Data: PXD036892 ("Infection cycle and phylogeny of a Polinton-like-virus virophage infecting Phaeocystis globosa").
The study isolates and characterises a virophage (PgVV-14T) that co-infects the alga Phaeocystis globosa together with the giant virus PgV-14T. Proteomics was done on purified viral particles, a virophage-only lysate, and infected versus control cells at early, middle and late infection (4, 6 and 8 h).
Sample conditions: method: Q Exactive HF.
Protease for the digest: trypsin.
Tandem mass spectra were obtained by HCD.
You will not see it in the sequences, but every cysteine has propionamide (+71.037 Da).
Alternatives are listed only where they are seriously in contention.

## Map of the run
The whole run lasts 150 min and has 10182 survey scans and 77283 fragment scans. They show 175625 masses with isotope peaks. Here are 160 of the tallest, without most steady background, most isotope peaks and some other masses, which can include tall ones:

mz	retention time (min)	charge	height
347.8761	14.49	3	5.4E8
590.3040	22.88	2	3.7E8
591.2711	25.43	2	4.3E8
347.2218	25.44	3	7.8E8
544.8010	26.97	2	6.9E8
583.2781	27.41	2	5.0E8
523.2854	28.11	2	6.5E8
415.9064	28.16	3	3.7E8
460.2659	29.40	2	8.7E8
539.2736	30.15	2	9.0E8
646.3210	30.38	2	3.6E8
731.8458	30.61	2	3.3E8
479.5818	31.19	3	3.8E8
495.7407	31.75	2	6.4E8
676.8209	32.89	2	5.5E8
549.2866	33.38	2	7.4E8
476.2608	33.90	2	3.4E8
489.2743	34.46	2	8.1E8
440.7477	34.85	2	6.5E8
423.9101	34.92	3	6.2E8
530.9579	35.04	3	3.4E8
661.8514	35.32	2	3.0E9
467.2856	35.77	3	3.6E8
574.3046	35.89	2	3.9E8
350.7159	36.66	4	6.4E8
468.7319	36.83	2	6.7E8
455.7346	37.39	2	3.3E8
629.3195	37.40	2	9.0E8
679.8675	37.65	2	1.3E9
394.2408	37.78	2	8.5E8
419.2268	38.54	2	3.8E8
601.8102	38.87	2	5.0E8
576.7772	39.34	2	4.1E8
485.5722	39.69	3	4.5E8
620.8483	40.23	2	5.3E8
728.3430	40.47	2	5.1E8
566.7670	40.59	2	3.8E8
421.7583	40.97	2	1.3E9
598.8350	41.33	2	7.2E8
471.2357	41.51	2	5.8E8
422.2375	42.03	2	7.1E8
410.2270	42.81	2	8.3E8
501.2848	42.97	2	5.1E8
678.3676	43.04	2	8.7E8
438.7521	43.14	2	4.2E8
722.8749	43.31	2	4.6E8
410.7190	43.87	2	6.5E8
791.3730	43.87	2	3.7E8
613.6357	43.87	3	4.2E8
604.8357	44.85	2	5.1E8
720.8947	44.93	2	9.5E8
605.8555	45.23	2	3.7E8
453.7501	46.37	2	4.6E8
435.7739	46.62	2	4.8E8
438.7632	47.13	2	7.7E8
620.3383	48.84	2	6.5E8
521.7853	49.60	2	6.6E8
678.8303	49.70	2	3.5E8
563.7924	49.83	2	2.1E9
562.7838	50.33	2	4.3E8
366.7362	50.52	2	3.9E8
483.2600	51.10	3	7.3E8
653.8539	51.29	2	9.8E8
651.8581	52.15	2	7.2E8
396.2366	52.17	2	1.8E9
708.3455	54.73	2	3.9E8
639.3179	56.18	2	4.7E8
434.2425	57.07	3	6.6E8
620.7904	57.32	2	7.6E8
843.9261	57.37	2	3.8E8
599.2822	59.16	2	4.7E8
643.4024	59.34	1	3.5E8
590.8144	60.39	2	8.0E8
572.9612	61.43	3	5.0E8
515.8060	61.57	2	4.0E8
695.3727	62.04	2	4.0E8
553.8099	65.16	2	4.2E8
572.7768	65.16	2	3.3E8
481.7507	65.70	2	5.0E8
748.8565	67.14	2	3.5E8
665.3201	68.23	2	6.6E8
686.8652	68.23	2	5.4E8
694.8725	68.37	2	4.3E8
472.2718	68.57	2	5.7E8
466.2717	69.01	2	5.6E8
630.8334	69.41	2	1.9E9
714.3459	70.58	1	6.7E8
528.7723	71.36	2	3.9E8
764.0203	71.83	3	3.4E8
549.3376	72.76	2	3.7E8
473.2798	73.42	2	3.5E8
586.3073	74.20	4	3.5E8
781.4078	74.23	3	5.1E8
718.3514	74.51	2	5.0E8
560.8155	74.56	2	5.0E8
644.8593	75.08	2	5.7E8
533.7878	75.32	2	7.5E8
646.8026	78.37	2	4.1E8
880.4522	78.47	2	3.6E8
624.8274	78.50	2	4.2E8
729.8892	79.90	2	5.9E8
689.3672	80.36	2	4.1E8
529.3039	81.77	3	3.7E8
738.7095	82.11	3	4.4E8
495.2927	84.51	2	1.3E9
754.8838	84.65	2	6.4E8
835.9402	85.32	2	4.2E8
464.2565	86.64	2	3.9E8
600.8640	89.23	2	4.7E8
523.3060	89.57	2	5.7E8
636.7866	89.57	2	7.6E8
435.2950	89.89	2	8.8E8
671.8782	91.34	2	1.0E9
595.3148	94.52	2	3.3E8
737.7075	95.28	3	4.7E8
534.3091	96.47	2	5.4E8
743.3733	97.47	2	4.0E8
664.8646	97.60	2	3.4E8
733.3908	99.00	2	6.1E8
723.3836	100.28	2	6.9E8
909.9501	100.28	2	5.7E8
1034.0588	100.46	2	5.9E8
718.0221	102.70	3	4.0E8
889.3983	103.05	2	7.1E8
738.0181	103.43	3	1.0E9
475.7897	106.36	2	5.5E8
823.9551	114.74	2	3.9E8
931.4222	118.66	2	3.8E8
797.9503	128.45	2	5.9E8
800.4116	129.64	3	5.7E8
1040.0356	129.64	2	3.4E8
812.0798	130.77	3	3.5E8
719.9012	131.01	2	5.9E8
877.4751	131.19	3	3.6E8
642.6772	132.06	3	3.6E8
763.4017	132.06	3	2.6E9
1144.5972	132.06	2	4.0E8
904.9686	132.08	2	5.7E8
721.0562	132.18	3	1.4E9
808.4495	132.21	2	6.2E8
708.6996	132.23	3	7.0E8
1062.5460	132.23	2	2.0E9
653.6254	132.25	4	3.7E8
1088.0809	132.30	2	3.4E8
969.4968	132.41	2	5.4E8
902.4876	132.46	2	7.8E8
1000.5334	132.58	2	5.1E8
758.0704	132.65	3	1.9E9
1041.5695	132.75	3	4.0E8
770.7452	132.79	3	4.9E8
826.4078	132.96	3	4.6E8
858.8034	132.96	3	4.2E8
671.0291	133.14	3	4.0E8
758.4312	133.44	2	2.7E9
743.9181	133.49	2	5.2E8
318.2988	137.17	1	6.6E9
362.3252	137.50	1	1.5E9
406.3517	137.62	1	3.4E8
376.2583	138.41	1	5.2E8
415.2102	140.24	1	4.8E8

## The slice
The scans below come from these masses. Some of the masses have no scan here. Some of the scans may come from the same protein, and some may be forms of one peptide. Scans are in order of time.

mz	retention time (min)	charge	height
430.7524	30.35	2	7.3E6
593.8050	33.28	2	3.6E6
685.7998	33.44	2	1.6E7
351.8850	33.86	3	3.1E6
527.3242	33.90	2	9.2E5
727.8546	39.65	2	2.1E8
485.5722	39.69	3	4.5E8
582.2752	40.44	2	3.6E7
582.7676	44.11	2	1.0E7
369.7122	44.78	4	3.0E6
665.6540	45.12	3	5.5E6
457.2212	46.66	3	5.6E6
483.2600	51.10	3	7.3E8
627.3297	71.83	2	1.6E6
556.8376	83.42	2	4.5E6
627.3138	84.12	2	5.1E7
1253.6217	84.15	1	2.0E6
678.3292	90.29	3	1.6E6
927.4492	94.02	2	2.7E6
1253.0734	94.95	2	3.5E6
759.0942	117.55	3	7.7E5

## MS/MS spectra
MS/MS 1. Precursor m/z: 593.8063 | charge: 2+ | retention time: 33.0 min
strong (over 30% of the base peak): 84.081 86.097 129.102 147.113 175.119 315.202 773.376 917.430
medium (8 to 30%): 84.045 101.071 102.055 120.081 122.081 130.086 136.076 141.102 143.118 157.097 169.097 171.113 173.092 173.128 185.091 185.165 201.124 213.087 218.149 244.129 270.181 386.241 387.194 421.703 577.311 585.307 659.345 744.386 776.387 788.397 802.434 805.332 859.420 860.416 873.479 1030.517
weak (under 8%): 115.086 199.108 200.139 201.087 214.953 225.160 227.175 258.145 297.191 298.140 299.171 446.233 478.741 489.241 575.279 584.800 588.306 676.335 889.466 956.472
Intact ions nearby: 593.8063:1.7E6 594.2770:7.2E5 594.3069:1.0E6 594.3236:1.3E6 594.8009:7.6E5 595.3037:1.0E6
Peptide candidates:
- GVLGSPTEAAER, 99%
Source protein: PsbP C-terminal domain-containing protein (PANT1444_LOCUS13015, A0A7S0EVK0, Phaeocystis antarctica)
Fragment matches: 86.097 = immonium L/I, 129.102 = a2, 773.376 = y7, 175.119 = y1, 917.430 = y9, 84.045 = immonium E-18, 157.097 = b2, 860.416 = y8, 421.703 = y8-18^2, 270.181 = b3, 387.194 = y7^2, 1030.517 = y10, 585.307 = precursor-18^2 isotope, 102.055 = immonium E, 676.335 = y6, 446.233 = y4, 575.279 = y5, 258.145 = int. LGS, 584.800 = precursor-18^2

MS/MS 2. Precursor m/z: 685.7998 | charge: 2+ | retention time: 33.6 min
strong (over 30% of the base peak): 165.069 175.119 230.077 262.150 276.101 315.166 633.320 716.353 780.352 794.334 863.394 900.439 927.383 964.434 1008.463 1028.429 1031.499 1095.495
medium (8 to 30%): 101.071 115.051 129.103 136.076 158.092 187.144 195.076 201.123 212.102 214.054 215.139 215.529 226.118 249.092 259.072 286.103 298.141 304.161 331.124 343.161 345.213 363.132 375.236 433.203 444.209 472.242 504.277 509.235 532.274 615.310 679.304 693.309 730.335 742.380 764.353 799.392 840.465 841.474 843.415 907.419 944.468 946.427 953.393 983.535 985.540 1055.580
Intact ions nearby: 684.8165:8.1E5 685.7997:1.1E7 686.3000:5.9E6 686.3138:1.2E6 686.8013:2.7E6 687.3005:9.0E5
Peptide candidates:
- M(ox)QSTLDM(ox)VEER, 99%
Source protein: 1,3-beta-glucan synthase component FKS1-like domain-containing protein (PANT1444_LOCUS3370, A0A7S0HF34, Phaeocystis antarctica)
Fragment matches: 175.119 = y1, 276.101 = b2, 1031.499 = y9-64, 1095.495 = y9, 794.334 = y6, 1008.463 = y8, 944.468 = y8-64, 304.161 = y2, 259.072 = b2-17, 907.419 = y7, 212.102 = b2-64, 101.071 = immonium Q, 433.203 = y3, 615.310 = y5-64, 730.335 = y6-64, 843.415 = y7-64, 158.092 = y1-17, 679.304 = y5, 363.132 = b3, 532.274 = y4

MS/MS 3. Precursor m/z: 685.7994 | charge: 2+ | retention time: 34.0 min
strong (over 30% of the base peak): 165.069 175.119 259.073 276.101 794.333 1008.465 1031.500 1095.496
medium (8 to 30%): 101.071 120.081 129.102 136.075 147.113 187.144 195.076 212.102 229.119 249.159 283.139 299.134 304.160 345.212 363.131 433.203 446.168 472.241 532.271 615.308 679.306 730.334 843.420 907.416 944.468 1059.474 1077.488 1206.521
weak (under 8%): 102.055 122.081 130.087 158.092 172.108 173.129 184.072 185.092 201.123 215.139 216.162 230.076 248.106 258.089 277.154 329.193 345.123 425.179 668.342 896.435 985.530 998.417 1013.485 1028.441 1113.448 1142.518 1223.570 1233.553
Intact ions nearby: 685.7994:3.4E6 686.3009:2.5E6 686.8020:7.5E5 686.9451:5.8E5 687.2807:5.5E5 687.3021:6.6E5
Same precursor as scan 2 and at about the same time. The peaks in common include scan 2's y2, y3, y4, y5, y6, y7, y8 and y9.
Peptide candidates:
- M(ox)QSTLDM(ox)VEER, 99%
Source protein: 1,3-beta-glucan synthase component FKS1-like domain-containing protein (PANT1444_LOCUS3370, A0A7S0HF34, Phaeocystis antarctica)
Fragment matches: 1095.496 = y9, 276.101 = b2, 1031.500 = y9-64, 175.119 = y1, 794.333 = y6, 1008.465 = y8, 259.073 = b2-17, 730.334 = y6-64, 944.468 = y8-64, 907.416 = y7, 679.306 = y5, 304.160 = y2, 101.071 = immonium Q, 212.102 = b2-64, 363.131 = b3, 615.308 = y5-64, 433.203 = y3, 843.420 = y7-64, 532.271 = y4, 446.168 = b4-18, 1077.488 = y9-18, 299.134 = b3-64, 187.144 = int. TL-28, 229.119 = int. LD, 1206.521 = y10-17, 345.123 = b3-18, 102.055 = immonium E, 201.123 = int. LD-28, 215.139 = int. TL, 258.089 = b2-18, 158.092 = y1-17, 248.106 = a2

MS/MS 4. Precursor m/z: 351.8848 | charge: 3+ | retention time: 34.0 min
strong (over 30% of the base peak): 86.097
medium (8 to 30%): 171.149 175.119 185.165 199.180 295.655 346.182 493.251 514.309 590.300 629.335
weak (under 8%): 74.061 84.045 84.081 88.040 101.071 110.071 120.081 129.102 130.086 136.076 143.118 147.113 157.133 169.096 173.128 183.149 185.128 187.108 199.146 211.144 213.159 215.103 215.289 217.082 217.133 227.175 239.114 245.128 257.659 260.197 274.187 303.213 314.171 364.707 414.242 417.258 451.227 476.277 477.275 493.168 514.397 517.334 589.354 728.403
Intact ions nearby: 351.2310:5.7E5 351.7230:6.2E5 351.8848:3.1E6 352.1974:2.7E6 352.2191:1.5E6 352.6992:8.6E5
Peptide candidates:
- LLVVDPNKR, 99%
Source protein: Aurora kinase (PANT1444_LOCUS4133, A0A7S0E5H7, Phaeocystis antarctica)
Fragment matches: 86.097 = immonium L/I, 514.309 = y4, 199.180 = a2, 171.149 = int. VV-28, 185.165 = int. LV-28, 629.335 = y5, 175.119 = y1, 227.175 = b2, 728.403 = y6, 84.081 = immonium K-17, 199.146 = int. VV, 213.159 = int. LV, 257.659 = y4^2, 417.258 = y3, 314.171 = int. VVD, 215.103 = int. VD, 414.242 = y7^2, 364.707 = y6^2, 88.040 = immonium D, 187.108 = int. VD-28, 303.213 = y2

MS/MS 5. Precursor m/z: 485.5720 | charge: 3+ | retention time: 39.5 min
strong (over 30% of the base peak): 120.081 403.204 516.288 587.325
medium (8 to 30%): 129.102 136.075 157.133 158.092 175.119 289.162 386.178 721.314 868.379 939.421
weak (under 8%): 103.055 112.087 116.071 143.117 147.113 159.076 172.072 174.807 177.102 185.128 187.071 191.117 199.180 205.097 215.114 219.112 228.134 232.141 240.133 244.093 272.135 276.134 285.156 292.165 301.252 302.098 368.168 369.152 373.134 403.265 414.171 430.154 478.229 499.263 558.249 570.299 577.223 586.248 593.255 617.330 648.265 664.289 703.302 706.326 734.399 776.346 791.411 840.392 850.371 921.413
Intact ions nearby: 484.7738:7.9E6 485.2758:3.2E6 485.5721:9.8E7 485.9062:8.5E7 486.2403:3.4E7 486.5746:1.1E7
Peptide candidates:
- YKGEDAGFAINGGR, 85%
- KYGEDAGFAINGGR, 15%
Source protein: Uncharacterized protein (PANT1444_LOCUS1863, A0A7S0HD12, Phaeocystis antarctica)
Fragment matches (best match): 120.081 = immonium F, 403.204 = y4, 516.288 = y5, 587.325 = y6, 289.162 = y3, 721.314 = b7, 386.178 = y4-17, 157.133 = int. AI-28, 868.379 = b8, 175.119 = y1, 939.421 = b9, 136.075 = immonium Y, 158.092 = y1-17, 177.102 = int. GF-28, 187.071 = int. GE, 272.135 = y3-17, 185.128 = int. AI, 734.399 = y7, 703.302 = b7-18, 292.165 = b2, 499.263 = y5-17, 478.229 = b4, 840.392 = a8, 593.255 = b5, 191.117 = int. FA-28, 219.112 = int. FA, 215.114 = y2-17, 228.134 = int. IN, 921.413 = b9-18, 302.098 = int. GED, 791.411 = y8, 112.087 = immonium R-17, 276.134 = int. AGF, 664.289 = b6, 373.134 = int. GEDA, 570.299 = y6-17, 205.097 = int. GF, 232.141 = y2, 172.072 = int. NG, 285.156 = int. ING, 850.371 = b8-18, 159.076 = int. GE-28, 244.093 = int. DAG

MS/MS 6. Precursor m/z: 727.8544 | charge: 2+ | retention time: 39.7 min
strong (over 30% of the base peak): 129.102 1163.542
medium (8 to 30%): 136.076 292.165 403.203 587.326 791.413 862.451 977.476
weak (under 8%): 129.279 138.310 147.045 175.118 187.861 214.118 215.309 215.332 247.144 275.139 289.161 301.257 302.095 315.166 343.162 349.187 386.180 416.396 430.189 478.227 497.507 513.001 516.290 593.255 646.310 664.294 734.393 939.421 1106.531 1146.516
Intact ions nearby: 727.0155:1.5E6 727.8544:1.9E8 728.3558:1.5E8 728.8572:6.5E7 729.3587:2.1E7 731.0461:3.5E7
Same neutral mass as scan 5, in a different charge state and at about the same time. The peaks in common include that scan's b9, y1, y3, y4, y5, y6, y7 and y8.
Peptide candidates:
- YKGEDAGFAINGGR, 99%
Source protein: Uncharacterized protein (PANT1444_LOCUS1863, A0A7S0HD12, Phaeocystis antarctica)
Fragment matches: 1163.542 = y12, 791.413 = y8, 292.165 = b2, 862.451 = y9, 977.476 = y10, 136.076 = immonium Y, 587.326 = y6, 403.203 = y4, 1106.531 = y11, 275.139 = b2-17, 734.393 = y7, 593.255 = b5, 478.227 = b4, 386.180 = y4-17, 289.161 = y3, 349.187 = b3, 175.118 = y1, 516.290 = y5, 664.294 = b6, 939.421 = b9, 1146.516 = y12-17, 315.166 = int. KGE, 430.189 = int. KGED

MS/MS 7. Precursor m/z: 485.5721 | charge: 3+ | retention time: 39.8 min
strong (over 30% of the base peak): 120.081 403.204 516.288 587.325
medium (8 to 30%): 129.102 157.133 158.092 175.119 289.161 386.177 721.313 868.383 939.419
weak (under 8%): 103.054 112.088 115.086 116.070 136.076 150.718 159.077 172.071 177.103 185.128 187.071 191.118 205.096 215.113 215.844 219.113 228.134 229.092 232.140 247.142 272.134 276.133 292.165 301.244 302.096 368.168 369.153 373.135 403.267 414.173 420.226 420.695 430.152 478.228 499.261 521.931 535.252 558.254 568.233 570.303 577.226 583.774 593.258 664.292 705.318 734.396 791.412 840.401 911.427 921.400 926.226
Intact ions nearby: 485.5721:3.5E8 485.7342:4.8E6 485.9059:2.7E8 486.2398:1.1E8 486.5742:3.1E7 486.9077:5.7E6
Same neutral mass as scan 6, in a different charge state and at about the same time. The peaks in common include that scan's b9, y1, y3, y4, y5, y6, y7 and y8.
Peptide candidates:
- YKGEDAGFAINGGR, 95%
- KYGEDAGFAINGGR, 5%
Source protein: Uncharacterized protein (PANT1444_LOCUS1863, A0A7S0HD12, Phaeocystis antarctica)
Fragment matches (best match): 403.204 = y4, 120.081 = immonium F, 516.288 = y5, 587.325 = y6, 289.161 = y3, 386.177 = y4-17, 721.313 = b7, 157.133 = int. AI-28, 868.383 = b8, 939.419 = b9, 175.119 = y1, 158.092 = y1-17, 136.076 = immonium Y, 272.134 = y3-17, 177.103 = int. GF-28, 593.258 = b5, 187.071 = int. GE, 185.128 = int. AI, 292.165 = b2, 228.134 = int. IN, 664.292 = b6, 191.118 = int. FA-28, 205.096 = int. GF, 570.303 = y6-17, 215.113 = y2-17, 219.113 = int. FA, 276.133 = int. AGF, 499.261 = y5-17, 172.071 = int. NG, 302.096 = int. GED, 921.400 = b9-18, 232.140 = y2, 791.412 = y8, 112.088 = immonium R-17, 734.396 = y7, 373.135 = int. GEDA, 478.228 = b4, 159.077 = int. GE-28, 229.092 = int. NGG, 583.774 = b11^2, 911.427 = a9

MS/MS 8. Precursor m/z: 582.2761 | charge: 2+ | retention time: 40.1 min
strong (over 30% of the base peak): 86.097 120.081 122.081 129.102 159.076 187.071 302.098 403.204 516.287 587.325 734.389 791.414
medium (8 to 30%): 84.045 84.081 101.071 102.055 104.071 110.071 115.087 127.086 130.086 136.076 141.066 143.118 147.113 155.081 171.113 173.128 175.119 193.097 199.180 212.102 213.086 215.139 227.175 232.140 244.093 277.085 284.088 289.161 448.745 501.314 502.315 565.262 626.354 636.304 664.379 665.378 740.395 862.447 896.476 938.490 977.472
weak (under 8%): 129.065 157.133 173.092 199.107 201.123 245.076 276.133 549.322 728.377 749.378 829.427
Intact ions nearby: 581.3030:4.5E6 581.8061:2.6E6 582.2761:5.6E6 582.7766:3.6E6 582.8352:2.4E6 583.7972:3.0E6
Relative to scan 5, the neutral mass is about 291.16 Da lighter. The peaks in common include scan 5's y1, y2, y3, y4, y5, y6, y7 and y8. Moved by the same mass: scan 5's b4 to 187.071 (b2 here), b5 to 302.098 (b3 here).
Peptide candidates:
- GEDAGFAINGGR, 99%
Source protein: Uncharacterized protein (PANT1444_LOCUS1863, A0A7S0HD12, Phaeocystis antarctica)
Fragment matches: 86.097 = immonium L/I, 791.414 = y8, 587.325 = y6, 302.098 = b3, 187.071 = b2, 159.076 = a2, 120.081 = immonium F, 516.287 = y5, 734.389 = y7, 403.204 = y4, 175.119 = y1, 862.447 = y9, 84.045 = immonium E-18, 102.055 = immonium E, 977.472 = y10, 244.093 = int. DAG, 289.161 = y3, 232.140 = y2, 101.071 = int. AG-28, 284.088 = b3-18, 245.076 = int. ED, 129.065 = int. AG, 276.133 = int. AGF

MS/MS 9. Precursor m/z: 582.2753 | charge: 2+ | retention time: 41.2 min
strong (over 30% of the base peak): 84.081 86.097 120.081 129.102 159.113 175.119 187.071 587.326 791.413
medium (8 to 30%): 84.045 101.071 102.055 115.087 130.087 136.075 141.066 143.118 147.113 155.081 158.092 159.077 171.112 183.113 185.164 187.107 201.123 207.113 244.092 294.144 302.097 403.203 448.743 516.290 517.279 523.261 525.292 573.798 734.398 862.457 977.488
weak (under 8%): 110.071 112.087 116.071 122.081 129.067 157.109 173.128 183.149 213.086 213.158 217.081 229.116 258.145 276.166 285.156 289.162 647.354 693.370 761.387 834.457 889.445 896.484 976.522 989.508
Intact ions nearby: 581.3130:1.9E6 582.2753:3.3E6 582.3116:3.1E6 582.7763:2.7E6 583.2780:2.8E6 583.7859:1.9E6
Same precursor as scan 8. Recurring here: that scan's y3, y4, y5, y6, y7, y8, y9 and y10.
Peptide candidates:
- GEDAGFAINGGR, 99%
Source protein: Uncharacterized protein (PANT1444_LOCUS1863, A0A7S0HD12, Phaeocystis antarctica)
Fragment matches: 86.097 = immonium L/I, 175.119 = y1, 791.413 = y8, 587.326 = y6, 187.071 = b2, 120.081 = immonium F, 159.077 = a2, 302.097 = b3, 516.290 = y5, 102.055 = immonium E, 734.398 = y7, 84.045 = immonium E-18, 403.203 = y4, 101.071 = int. AG-28, 862.457 = y9, 158.092 = y1-17, 977.488 = y10, 244.092 = int. DAG, 157.109 = y1-18, 129.067 = int. AG, 289.162 = y3, 285.156 = int. ING, 112.087 = immonium R-17

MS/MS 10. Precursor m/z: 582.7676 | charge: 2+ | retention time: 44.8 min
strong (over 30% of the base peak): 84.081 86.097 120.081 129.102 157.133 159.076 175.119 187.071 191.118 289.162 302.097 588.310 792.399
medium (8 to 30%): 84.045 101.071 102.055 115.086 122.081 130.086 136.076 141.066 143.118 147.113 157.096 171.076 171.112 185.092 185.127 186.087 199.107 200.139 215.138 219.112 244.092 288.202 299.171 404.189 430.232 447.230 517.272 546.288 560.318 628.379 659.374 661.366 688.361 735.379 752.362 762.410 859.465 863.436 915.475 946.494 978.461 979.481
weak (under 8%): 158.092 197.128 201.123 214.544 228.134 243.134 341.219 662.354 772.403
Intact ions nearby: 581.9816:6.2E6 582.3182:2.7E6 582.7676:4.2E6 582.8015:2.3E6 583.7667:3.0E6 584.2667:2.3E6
Compared with scan 8, the neutral mass is about 0.98 Da heavier. The peaks in common include that scan's b2, b3, y1 and y3. Moved by the same mass: that scan's y4 to 404.189, y5 to 517.272, y6 to 588.310, y7 to 735.379, y8 to 792.399.
Peptide candidates:
- GEDAGFAIN(deam)GGR, 99%
Source protein: Uncharacterized protein (PANT1444_LOCUS1863, A0A7S0HD12, Phaeocystis antarctica)
Fragment matches: 86.097 = immonium L/I, 120.081 = immonium F, 792.399 = y8, 157.133 = int. AI-28, 588.310 = y6, 187.071 = b2, 302.097 = b3, 289.162 = y3, 191.118 = int. FA-28, 159.076 = a2, 175.119 = y1, 84.045 = immonium E-18, 219.112 = int. FA, 404.189 = y4, 517.272 = y5, 102.055 = immonium E, 735.379 = y7, 185.127 = int. AI, 863.436 = y9, 978.461 = y10, 244.092 = int. DAG, 158.092 = y1-17

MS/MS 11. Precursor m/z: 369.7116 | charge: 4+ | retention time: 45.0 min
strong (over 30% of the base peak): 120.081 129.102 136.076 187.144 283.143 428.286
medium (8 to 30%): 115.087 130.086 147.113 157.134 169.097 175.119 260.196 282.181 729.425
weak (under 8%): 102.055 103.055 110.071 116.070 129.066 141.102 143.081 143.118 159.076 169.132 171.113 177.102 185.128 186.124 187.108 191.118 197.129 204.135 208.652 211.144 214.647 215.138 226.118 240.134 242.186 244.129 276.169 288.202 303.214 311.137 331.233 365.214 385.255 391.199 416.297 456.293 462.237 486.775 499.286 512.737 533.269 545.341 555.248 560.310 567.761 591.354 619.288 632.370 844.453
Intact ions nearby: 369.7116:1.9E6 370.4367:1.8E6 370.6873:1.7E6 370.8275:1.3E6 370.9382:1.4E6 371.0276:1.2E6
Peptide candidates:
- TLAAFKDPSEIKR, 99%
Source protein: Uncharacterized protein (PANT1444_LOCUS16682, A0A7S0F335, Phaeocystis antarctica)
Fragment matches: 120.081 = immonium F, 187.144 = a2, 175.119 = y1, 729.425 = y6, 365.214 = y6^2, 844.453 = b8, 632.370 = b6, 215.138 = b2, 303.214 = y2, 545.341 = y4, 391.199 = int. FKD, 416.297 = y3, 462.237 = int. AFKD, 560.310 = y9^2, 102.055 = immonium E, 208.652 = y3^2, 197.129 = b2-18, 486.775 = y8^2

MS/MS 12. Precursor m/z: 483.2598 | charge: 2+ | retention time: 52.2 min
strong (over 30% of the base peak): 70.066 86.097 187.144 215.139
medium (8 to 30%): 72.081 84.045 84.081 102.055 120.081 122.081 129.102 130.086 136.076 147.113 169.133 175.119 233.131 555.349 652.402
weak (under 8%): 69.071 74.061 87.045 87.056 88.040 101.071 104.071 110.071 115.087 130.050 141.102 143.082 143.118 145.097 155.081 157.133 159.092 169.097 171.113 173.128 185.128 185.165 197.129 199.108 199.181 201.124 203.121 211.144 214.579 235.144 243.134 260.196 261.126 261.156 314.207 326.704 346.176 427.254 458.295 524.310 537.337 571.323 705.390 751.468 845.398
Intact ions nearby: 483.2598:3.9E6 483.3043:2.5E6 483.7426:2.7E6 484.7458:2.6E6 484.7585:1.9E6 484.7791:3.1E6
Peptide candidates: not identified

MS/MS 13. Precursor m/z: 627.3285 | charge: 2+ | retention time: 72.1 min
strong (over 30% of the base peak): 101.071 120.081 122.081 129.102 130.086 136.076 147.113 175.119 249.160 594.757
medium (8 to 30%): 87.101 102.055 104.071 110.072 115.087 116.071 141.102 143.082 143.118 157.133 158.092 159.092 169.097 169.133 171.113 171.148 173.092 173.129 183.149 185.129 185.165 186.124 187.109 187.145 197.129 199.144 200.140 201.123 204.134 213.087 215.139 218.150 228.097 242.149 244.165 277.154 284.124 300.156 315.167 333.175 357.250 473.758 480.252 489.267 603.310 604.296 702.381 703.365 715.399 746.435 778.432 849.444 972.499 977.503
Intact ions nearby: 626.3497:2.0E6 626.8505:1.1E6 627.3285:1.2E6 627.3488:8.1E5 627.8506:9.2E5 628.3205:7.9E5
Peptide candidates:
- YLQFVNGVEGK, 99%
Source protein: THO complex subunit 7 homolog (PANT1444_LOCUS9678, A0A7S0EKG8, Phaeocystis antarctica)
Fragment matches: 129.102 = y1-18, 136.076 = immonium Y, 120.081 = immonium F, 147.113 = y1, 249.160 = a2, 130.086 = y1-17, 101.071 = immonium Q, 849.444 = y8, 102.055 = immonium E, 204.134 = y2, 277.154 = b2, 603.310 = y6, 333.175 = y3, 977.503 = y9, 480.252 = y9-18^2, 702.381 = y7, 187.109 = y2-17, 489.267 = y5, 186.124 = y2-18, 315.167 = y3-18

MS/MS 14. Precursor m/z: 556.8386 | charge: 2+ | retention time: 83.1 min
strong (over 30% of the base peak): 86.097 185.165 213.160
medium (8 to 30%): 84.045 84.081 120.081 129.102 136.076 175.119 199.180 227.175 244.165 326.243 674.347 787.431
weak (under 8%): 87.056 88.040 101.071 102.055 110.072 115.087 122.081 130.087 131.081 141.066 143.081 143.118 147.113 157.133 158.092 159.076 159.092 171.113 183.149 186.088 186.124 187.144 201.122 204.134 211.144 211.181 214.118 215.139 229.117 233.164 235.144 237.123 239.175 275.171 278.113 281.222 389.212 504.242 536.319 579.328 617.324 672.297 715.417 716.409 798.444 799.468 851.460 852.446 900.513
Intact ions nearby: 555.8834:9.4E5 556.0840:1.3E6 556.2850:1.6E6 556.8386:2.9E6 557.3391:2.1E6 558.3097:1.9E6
Peptide candidates:
- LLVLGLDNAGK, 99%
Source protein: Uncharacterized protein (PANT1444_LOCUS14293, A0A7S0HR76, Phaeocystis antarctica)
Fragment matches: 86.097 = immonium L/I, 674.347 = y7, 129.102 = y1-18, 199.180 = a2, 787.431 = y8, 84.081 = immonium K-17, 326.243 = b3, 227.175 = b2, 147.113 = y1, 389.212 = y4, 504.242 = y5, 130.087 = y1-17, 617.324 = y6, 88.040 = immonium D, 275.171 = y3, 204.134 = y2, 186.124 = y2-18, 87.056 = immonium N

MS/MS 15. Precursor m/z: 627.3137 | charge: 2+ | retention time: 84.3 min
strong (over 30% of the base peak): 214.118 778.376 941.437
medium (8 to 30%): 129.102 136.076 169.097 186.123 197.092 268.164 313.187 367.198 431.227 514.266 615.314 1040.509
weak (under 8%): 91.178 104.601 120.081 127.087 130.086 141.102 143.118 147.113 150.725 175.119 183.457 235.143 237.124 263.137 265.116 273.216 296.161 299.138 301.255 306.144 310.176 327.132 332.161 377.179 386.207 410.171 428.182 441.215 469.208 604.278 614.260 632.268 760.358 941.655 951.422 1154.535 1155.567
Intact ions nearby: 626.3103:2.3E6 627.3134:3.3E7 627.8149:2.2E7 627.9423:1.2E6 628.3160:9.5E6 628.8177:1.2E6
Peptide candidates:
- VNVYYTFGYK, 99%
Source protein: Uncharacterized protein (PANT1444_LOCUS1863, A0A7S0HD12, Phaeocystis antarctica)
Fragment matches: 214.118 = b2, 941.437 = y7, 778.376 = y6, 186.123 = a2, 136.076 = immonium Y, 197.092 = b2-17, 514.266 = y4, 1040.509 = y8, 615.314 = y5, 367.198 = y3, 313.187 = b3, 129.102 = y1-18, 147.113 = y1, 120.081 = immonium F, 310.176 = y2, 469.208 = int. YTFG, 130.086 = y1-17, 299.138 = int. YY-28, 235.143 = int. VY-28, 377.179 = int. NVY, 306.144 = int. TFG, 237.124 = int. YT-28, 327.132 = int. YY, 296.161 = b3-17, 265.116 = int. YT, 428.182 = int. YYT, 263.137 = int. VY, 410.171 = int. YYT-18

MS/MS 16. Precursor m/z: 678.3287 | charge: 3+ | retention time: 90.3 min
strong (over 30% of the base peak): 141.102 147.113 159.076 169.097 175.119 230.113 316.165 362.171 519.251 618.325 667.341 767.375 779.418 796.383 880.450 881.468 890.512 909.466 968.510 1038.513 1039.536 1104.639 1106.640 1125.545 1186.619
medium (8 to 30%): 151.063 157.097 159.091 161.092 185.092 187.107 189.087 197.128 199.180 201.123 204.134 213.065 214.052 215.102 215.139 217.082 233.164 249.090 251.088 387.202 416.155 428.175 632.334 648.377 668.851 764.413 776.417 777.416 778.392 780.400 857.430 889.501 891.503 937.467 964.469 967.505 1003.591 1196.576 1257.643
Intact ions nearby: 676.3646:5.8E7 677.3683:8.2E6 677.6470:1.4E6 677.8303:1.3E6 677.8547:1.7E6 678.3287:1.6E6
Peptide candidates: not identified

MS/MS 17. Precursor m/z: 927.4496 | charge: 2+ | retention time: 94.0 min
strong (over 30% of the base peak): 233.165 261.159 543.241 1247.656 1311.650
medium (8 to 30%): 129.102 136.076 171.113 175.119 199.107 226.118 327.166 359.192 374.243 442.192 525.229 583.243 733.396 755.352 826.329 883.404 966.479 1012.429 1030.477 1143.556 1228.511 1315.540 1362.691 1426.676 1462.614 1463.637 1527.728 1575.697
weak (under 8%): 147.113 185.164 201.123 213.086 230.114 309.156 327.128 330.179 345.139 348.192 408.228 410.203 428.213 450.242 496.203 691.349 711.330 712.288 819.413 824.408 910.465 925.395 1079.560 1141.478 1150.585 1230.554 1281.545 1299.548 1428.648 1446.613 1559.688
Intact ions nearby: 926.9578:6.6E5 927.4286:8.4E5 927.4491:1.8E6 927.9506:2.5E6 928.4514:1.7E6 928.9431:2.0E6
Peptide candidates:
- TPQTDPALFQSAM(ox)GFAR, 99%
Source protein: 3-hydroxyacyl-CoA dehydrogenase (PANT1444_LOCUS2638, A0A7S0E2U4, Phaeocystis antarctica)
Fragment matches: 1311.650 = y12, 1247.656 = y12-64, 543.241 = b5, 442.192 = int. PQTD, 1030.477 = y9, 171.113 = a2, 966.479 = y9-64, 883.404 = y8, 175.119 = y1, 525.229 = b5-18, 199.107 = b2, 327.166 = b3, 1527.728 = y14, 1426.676 = y13, 1143.556 = y10, 755.352 = y7, 428.213 = b4, 1079.560 = y10-64, 309.156 = b3-18, 819.413 = y8-64, 345.139 = int. QTD, 450.242 = y4, 824.408 = b8, 711.330 = b7, 410.203 = b4-18, 327.128 = int. QTD-18, 691.349 = y7-64

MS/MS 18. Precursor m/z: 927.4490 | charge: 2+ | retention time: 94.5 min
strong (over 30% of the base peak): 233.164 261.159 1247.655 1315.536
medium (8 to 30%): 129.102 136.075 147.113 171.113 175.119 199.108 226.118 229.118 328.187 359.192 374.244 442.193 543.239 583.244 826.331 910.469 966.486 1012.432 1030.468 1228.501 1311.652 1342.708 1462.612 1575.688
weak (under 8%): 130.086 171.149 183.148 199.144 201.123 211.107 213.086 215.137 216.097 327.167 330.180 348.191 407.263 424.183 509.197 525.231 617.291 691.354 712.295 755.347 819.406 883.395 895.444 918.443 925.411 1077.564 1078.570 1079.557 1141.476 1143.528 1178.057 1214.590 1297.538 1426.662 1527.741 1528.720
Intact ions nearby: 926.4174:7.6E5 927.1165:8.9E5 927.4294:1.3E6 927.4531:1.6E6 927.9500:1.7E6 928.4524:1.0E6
Same precursor as scan 17 and at about the same time. Recurring here: that scan's b5, y1, y7, y8, y9, y12, y13 and y14.
Peptide candidates:
- TPQTDPALFQSAM(ox)GFAR, 99%
Source protein: 3-hydroxyacyl-CoA dehydrogenase (PANT1444_LOCUS2638, A0A7S0E2U4, Phaeocystis antarctica)
Fragment matches: 1247.655 = y12-64, 1311.652 = y12, 543.239 = b5, 175.119 = y1, 1030.468 = y9, 171.113 = a2, 199.108 = b2, 883.395 = y8, 1079.557 = y10-64, 327.167 = b3, 525.231 = b5-18, 755.347 = y7, 691.354 = y7-64, 1426.662 = y13, 819.406 = y15-18^2, 1527.741 = y14, 1214.590 = y11, 918.443 = precursor-18^2, 895.444 = precursor-64^2

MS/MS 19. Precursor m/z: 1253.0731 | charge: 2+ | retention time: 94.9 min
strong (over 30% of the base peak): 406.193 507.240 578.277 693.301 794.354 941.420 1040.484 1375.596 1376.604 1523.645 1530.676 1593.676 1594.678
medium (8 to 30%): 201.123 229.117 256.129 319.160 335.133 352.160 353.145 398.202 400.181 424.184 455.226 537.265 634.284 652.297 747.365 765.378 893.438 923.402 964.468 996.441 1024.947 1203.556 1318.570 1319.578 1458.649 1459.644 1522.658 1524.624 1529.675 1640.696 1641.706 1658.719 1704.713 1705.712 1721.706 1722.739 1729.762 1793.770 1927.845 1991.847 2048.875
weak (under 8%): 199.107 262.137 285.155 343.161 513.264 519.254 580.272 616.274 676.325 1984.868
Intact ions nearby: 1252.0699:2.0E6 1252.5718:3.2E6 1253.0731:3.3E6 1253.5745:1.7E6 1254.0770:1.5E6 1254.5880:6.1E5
Peptide candidates:
- IDLNGPTAQAM(ox)GDYTFTDATSGDK, 90%
Source protein: Uncharacterized protein (PANT1444_LOCUS1863, A0A7S0HD12, Phaeocystis antarctica)
Fragment matches: 941.420 = y9, 578.277 = y6, 794.354 = y8, 507.240 = y5, 406.193 = y4, 693.301 = y7, 1705.712 = y16-18, 319.160 = y3, 229.117 = b2, 400.181 = int. DLNG, 398.202 = int. PTAQ, 765.378 = b8-17, 1927.845 = b18, 1524.624 = y14, 893.438 = b9-17, 256.129 = int. GPT, 201.123 = a2, 923.402 = y9-18, 964.468 = b10-17, 513.264 = b5, 616.274 = int. PTAQAM(ox), 285.155 = int. LNG, 343.161 = int. DLN, 262.137 = y2

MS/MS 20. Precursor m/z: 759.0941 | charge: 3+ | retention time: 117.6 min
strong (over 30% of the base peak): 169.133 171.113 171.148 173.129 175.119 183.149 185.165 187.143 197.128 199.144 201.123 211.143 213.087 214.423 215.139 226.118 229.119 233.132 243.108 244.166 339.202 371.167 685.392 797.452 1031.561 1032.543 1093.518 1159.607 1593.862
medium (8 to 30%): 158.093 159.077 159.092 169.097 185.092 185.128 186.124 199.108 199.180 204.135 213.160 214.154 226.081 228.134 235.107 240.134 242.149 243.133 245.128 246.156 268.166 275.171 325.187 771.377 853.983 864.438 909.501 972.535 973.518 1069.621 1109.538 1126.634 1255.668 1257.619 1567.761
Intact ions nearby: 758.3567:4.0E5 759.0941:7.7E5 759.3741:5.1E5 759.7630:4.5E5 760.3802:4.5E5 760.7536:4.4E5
Peptide candidates:
- VVNQQLPQLEAELKPLAEAGK, 90%
Source protein: Cdc23 domain-containing protein (PANT1444_LOCUS645, A0A7S0DX88, Phaeocystis antarctica)
Fragment matches: 797.452 = y15^2, 685.392 = y7, 171.148 = a2, 339.202 = int. QLP, 199.144 = b2, 1593.862 = y15, 371.167 = int. NQQ, 1126.634 = y11, 973.518 = y18-17^2, 1255.668 = y12, 204.135 = y2, 186.124 = y2-18, 275.171 = y3, 853.983 = y16^2, 909.501 = y17-17^2

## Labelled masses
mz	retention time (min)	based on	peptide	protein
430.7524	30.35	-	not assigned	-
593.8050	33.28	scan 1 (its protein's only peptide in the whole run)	GVLGSPTEAAER	PsbP C-terminal domain-containing protein (A0A7S0EVK0) (rests on one peptide)
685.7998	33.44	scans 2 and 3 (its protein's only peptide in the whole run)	M(ox)QSTLDM(ox)VEER	1,3-beta-glucan synthase component FKS1-like domain-containing protein (A0A7S0HF34) (rests on one peptide)
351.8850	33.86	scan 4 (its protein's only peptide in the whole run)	LLVVDPNKR	Aurora kinase (A0A7S0E5H7) (rests on one peptide)
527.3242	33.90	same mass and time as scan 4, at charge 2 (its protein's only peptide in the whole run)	LLVVDPNKR	Aurora kinase (A0A7S0E5H7) (rests on one peptide)
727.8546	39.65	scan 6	YKGEDAGFAINGGR	Uncharacterized protein (A0A7S0HD12)
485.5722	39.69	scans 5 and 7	YKGEDAGFAINGGR	Uncharacterized protein (A0A7S0HD12)
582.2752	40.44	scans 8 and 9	GEDAGFAINGGR	Uncharacterized protein (A0A7S0HD12)
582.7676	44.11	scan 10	GEDAGFAIN(deam)GGR	Uncharacterized protein (A0A7S0HD12)
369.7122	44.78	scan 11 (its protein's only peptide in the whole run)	TLAAFKDPSEIKR	Uncharacterized protein (A0A7S0F335) (rests on one peptide)
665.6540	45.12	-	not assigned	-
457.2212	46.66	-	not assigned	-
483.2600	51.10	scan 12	not assigned	-
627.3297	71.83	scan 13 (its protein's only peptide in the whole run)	YLQFVNGVEGK	THO complex subunit 7 homolog (A0A7S0EKG8) (rests on one peptide)
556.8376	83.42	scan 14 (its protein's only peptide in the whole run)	LLVLGLDNAGK	Uncharacterized protein (A0A7S0HR76) (rests on one peptide)
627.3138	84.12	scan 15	VNVYYTFGYK	Uncharacterized protein (A0A7S0HD12)
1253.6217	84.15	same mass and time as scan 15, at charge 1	VNVYYTFGYK	Uncharacterized protein (A0A7S0HD12)
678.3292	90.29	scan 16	not assigned	-
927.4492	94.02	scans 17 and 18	TPQTDPALFQSAM(ox)GFAR	3-hydroxyacyl-CoA dehydrogenase (A0A7S0E2U4)
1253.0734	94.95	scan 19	IDLNGPTAQAM(ox)GDYTFTDATSGDK	Uncharacterized protein (A0A7S0HD12)
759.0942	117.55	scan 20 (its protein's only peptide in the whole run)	VVNQQLPQLEAELKPLAEAGK	Cdc23 domain-containing protein (A0A7S0DX88) (rests on one peptide)

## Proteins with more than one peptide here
- Scans 5, 6, 7, 8, 9, 10, 15 and 19: 4 peptides of Uncharacterized protein (PANT1444_LOCUS1863, A0A7S0HD12, Phaeocystis antarctica). These scans cover residues 40-73 and 180-193 of its 218 residues.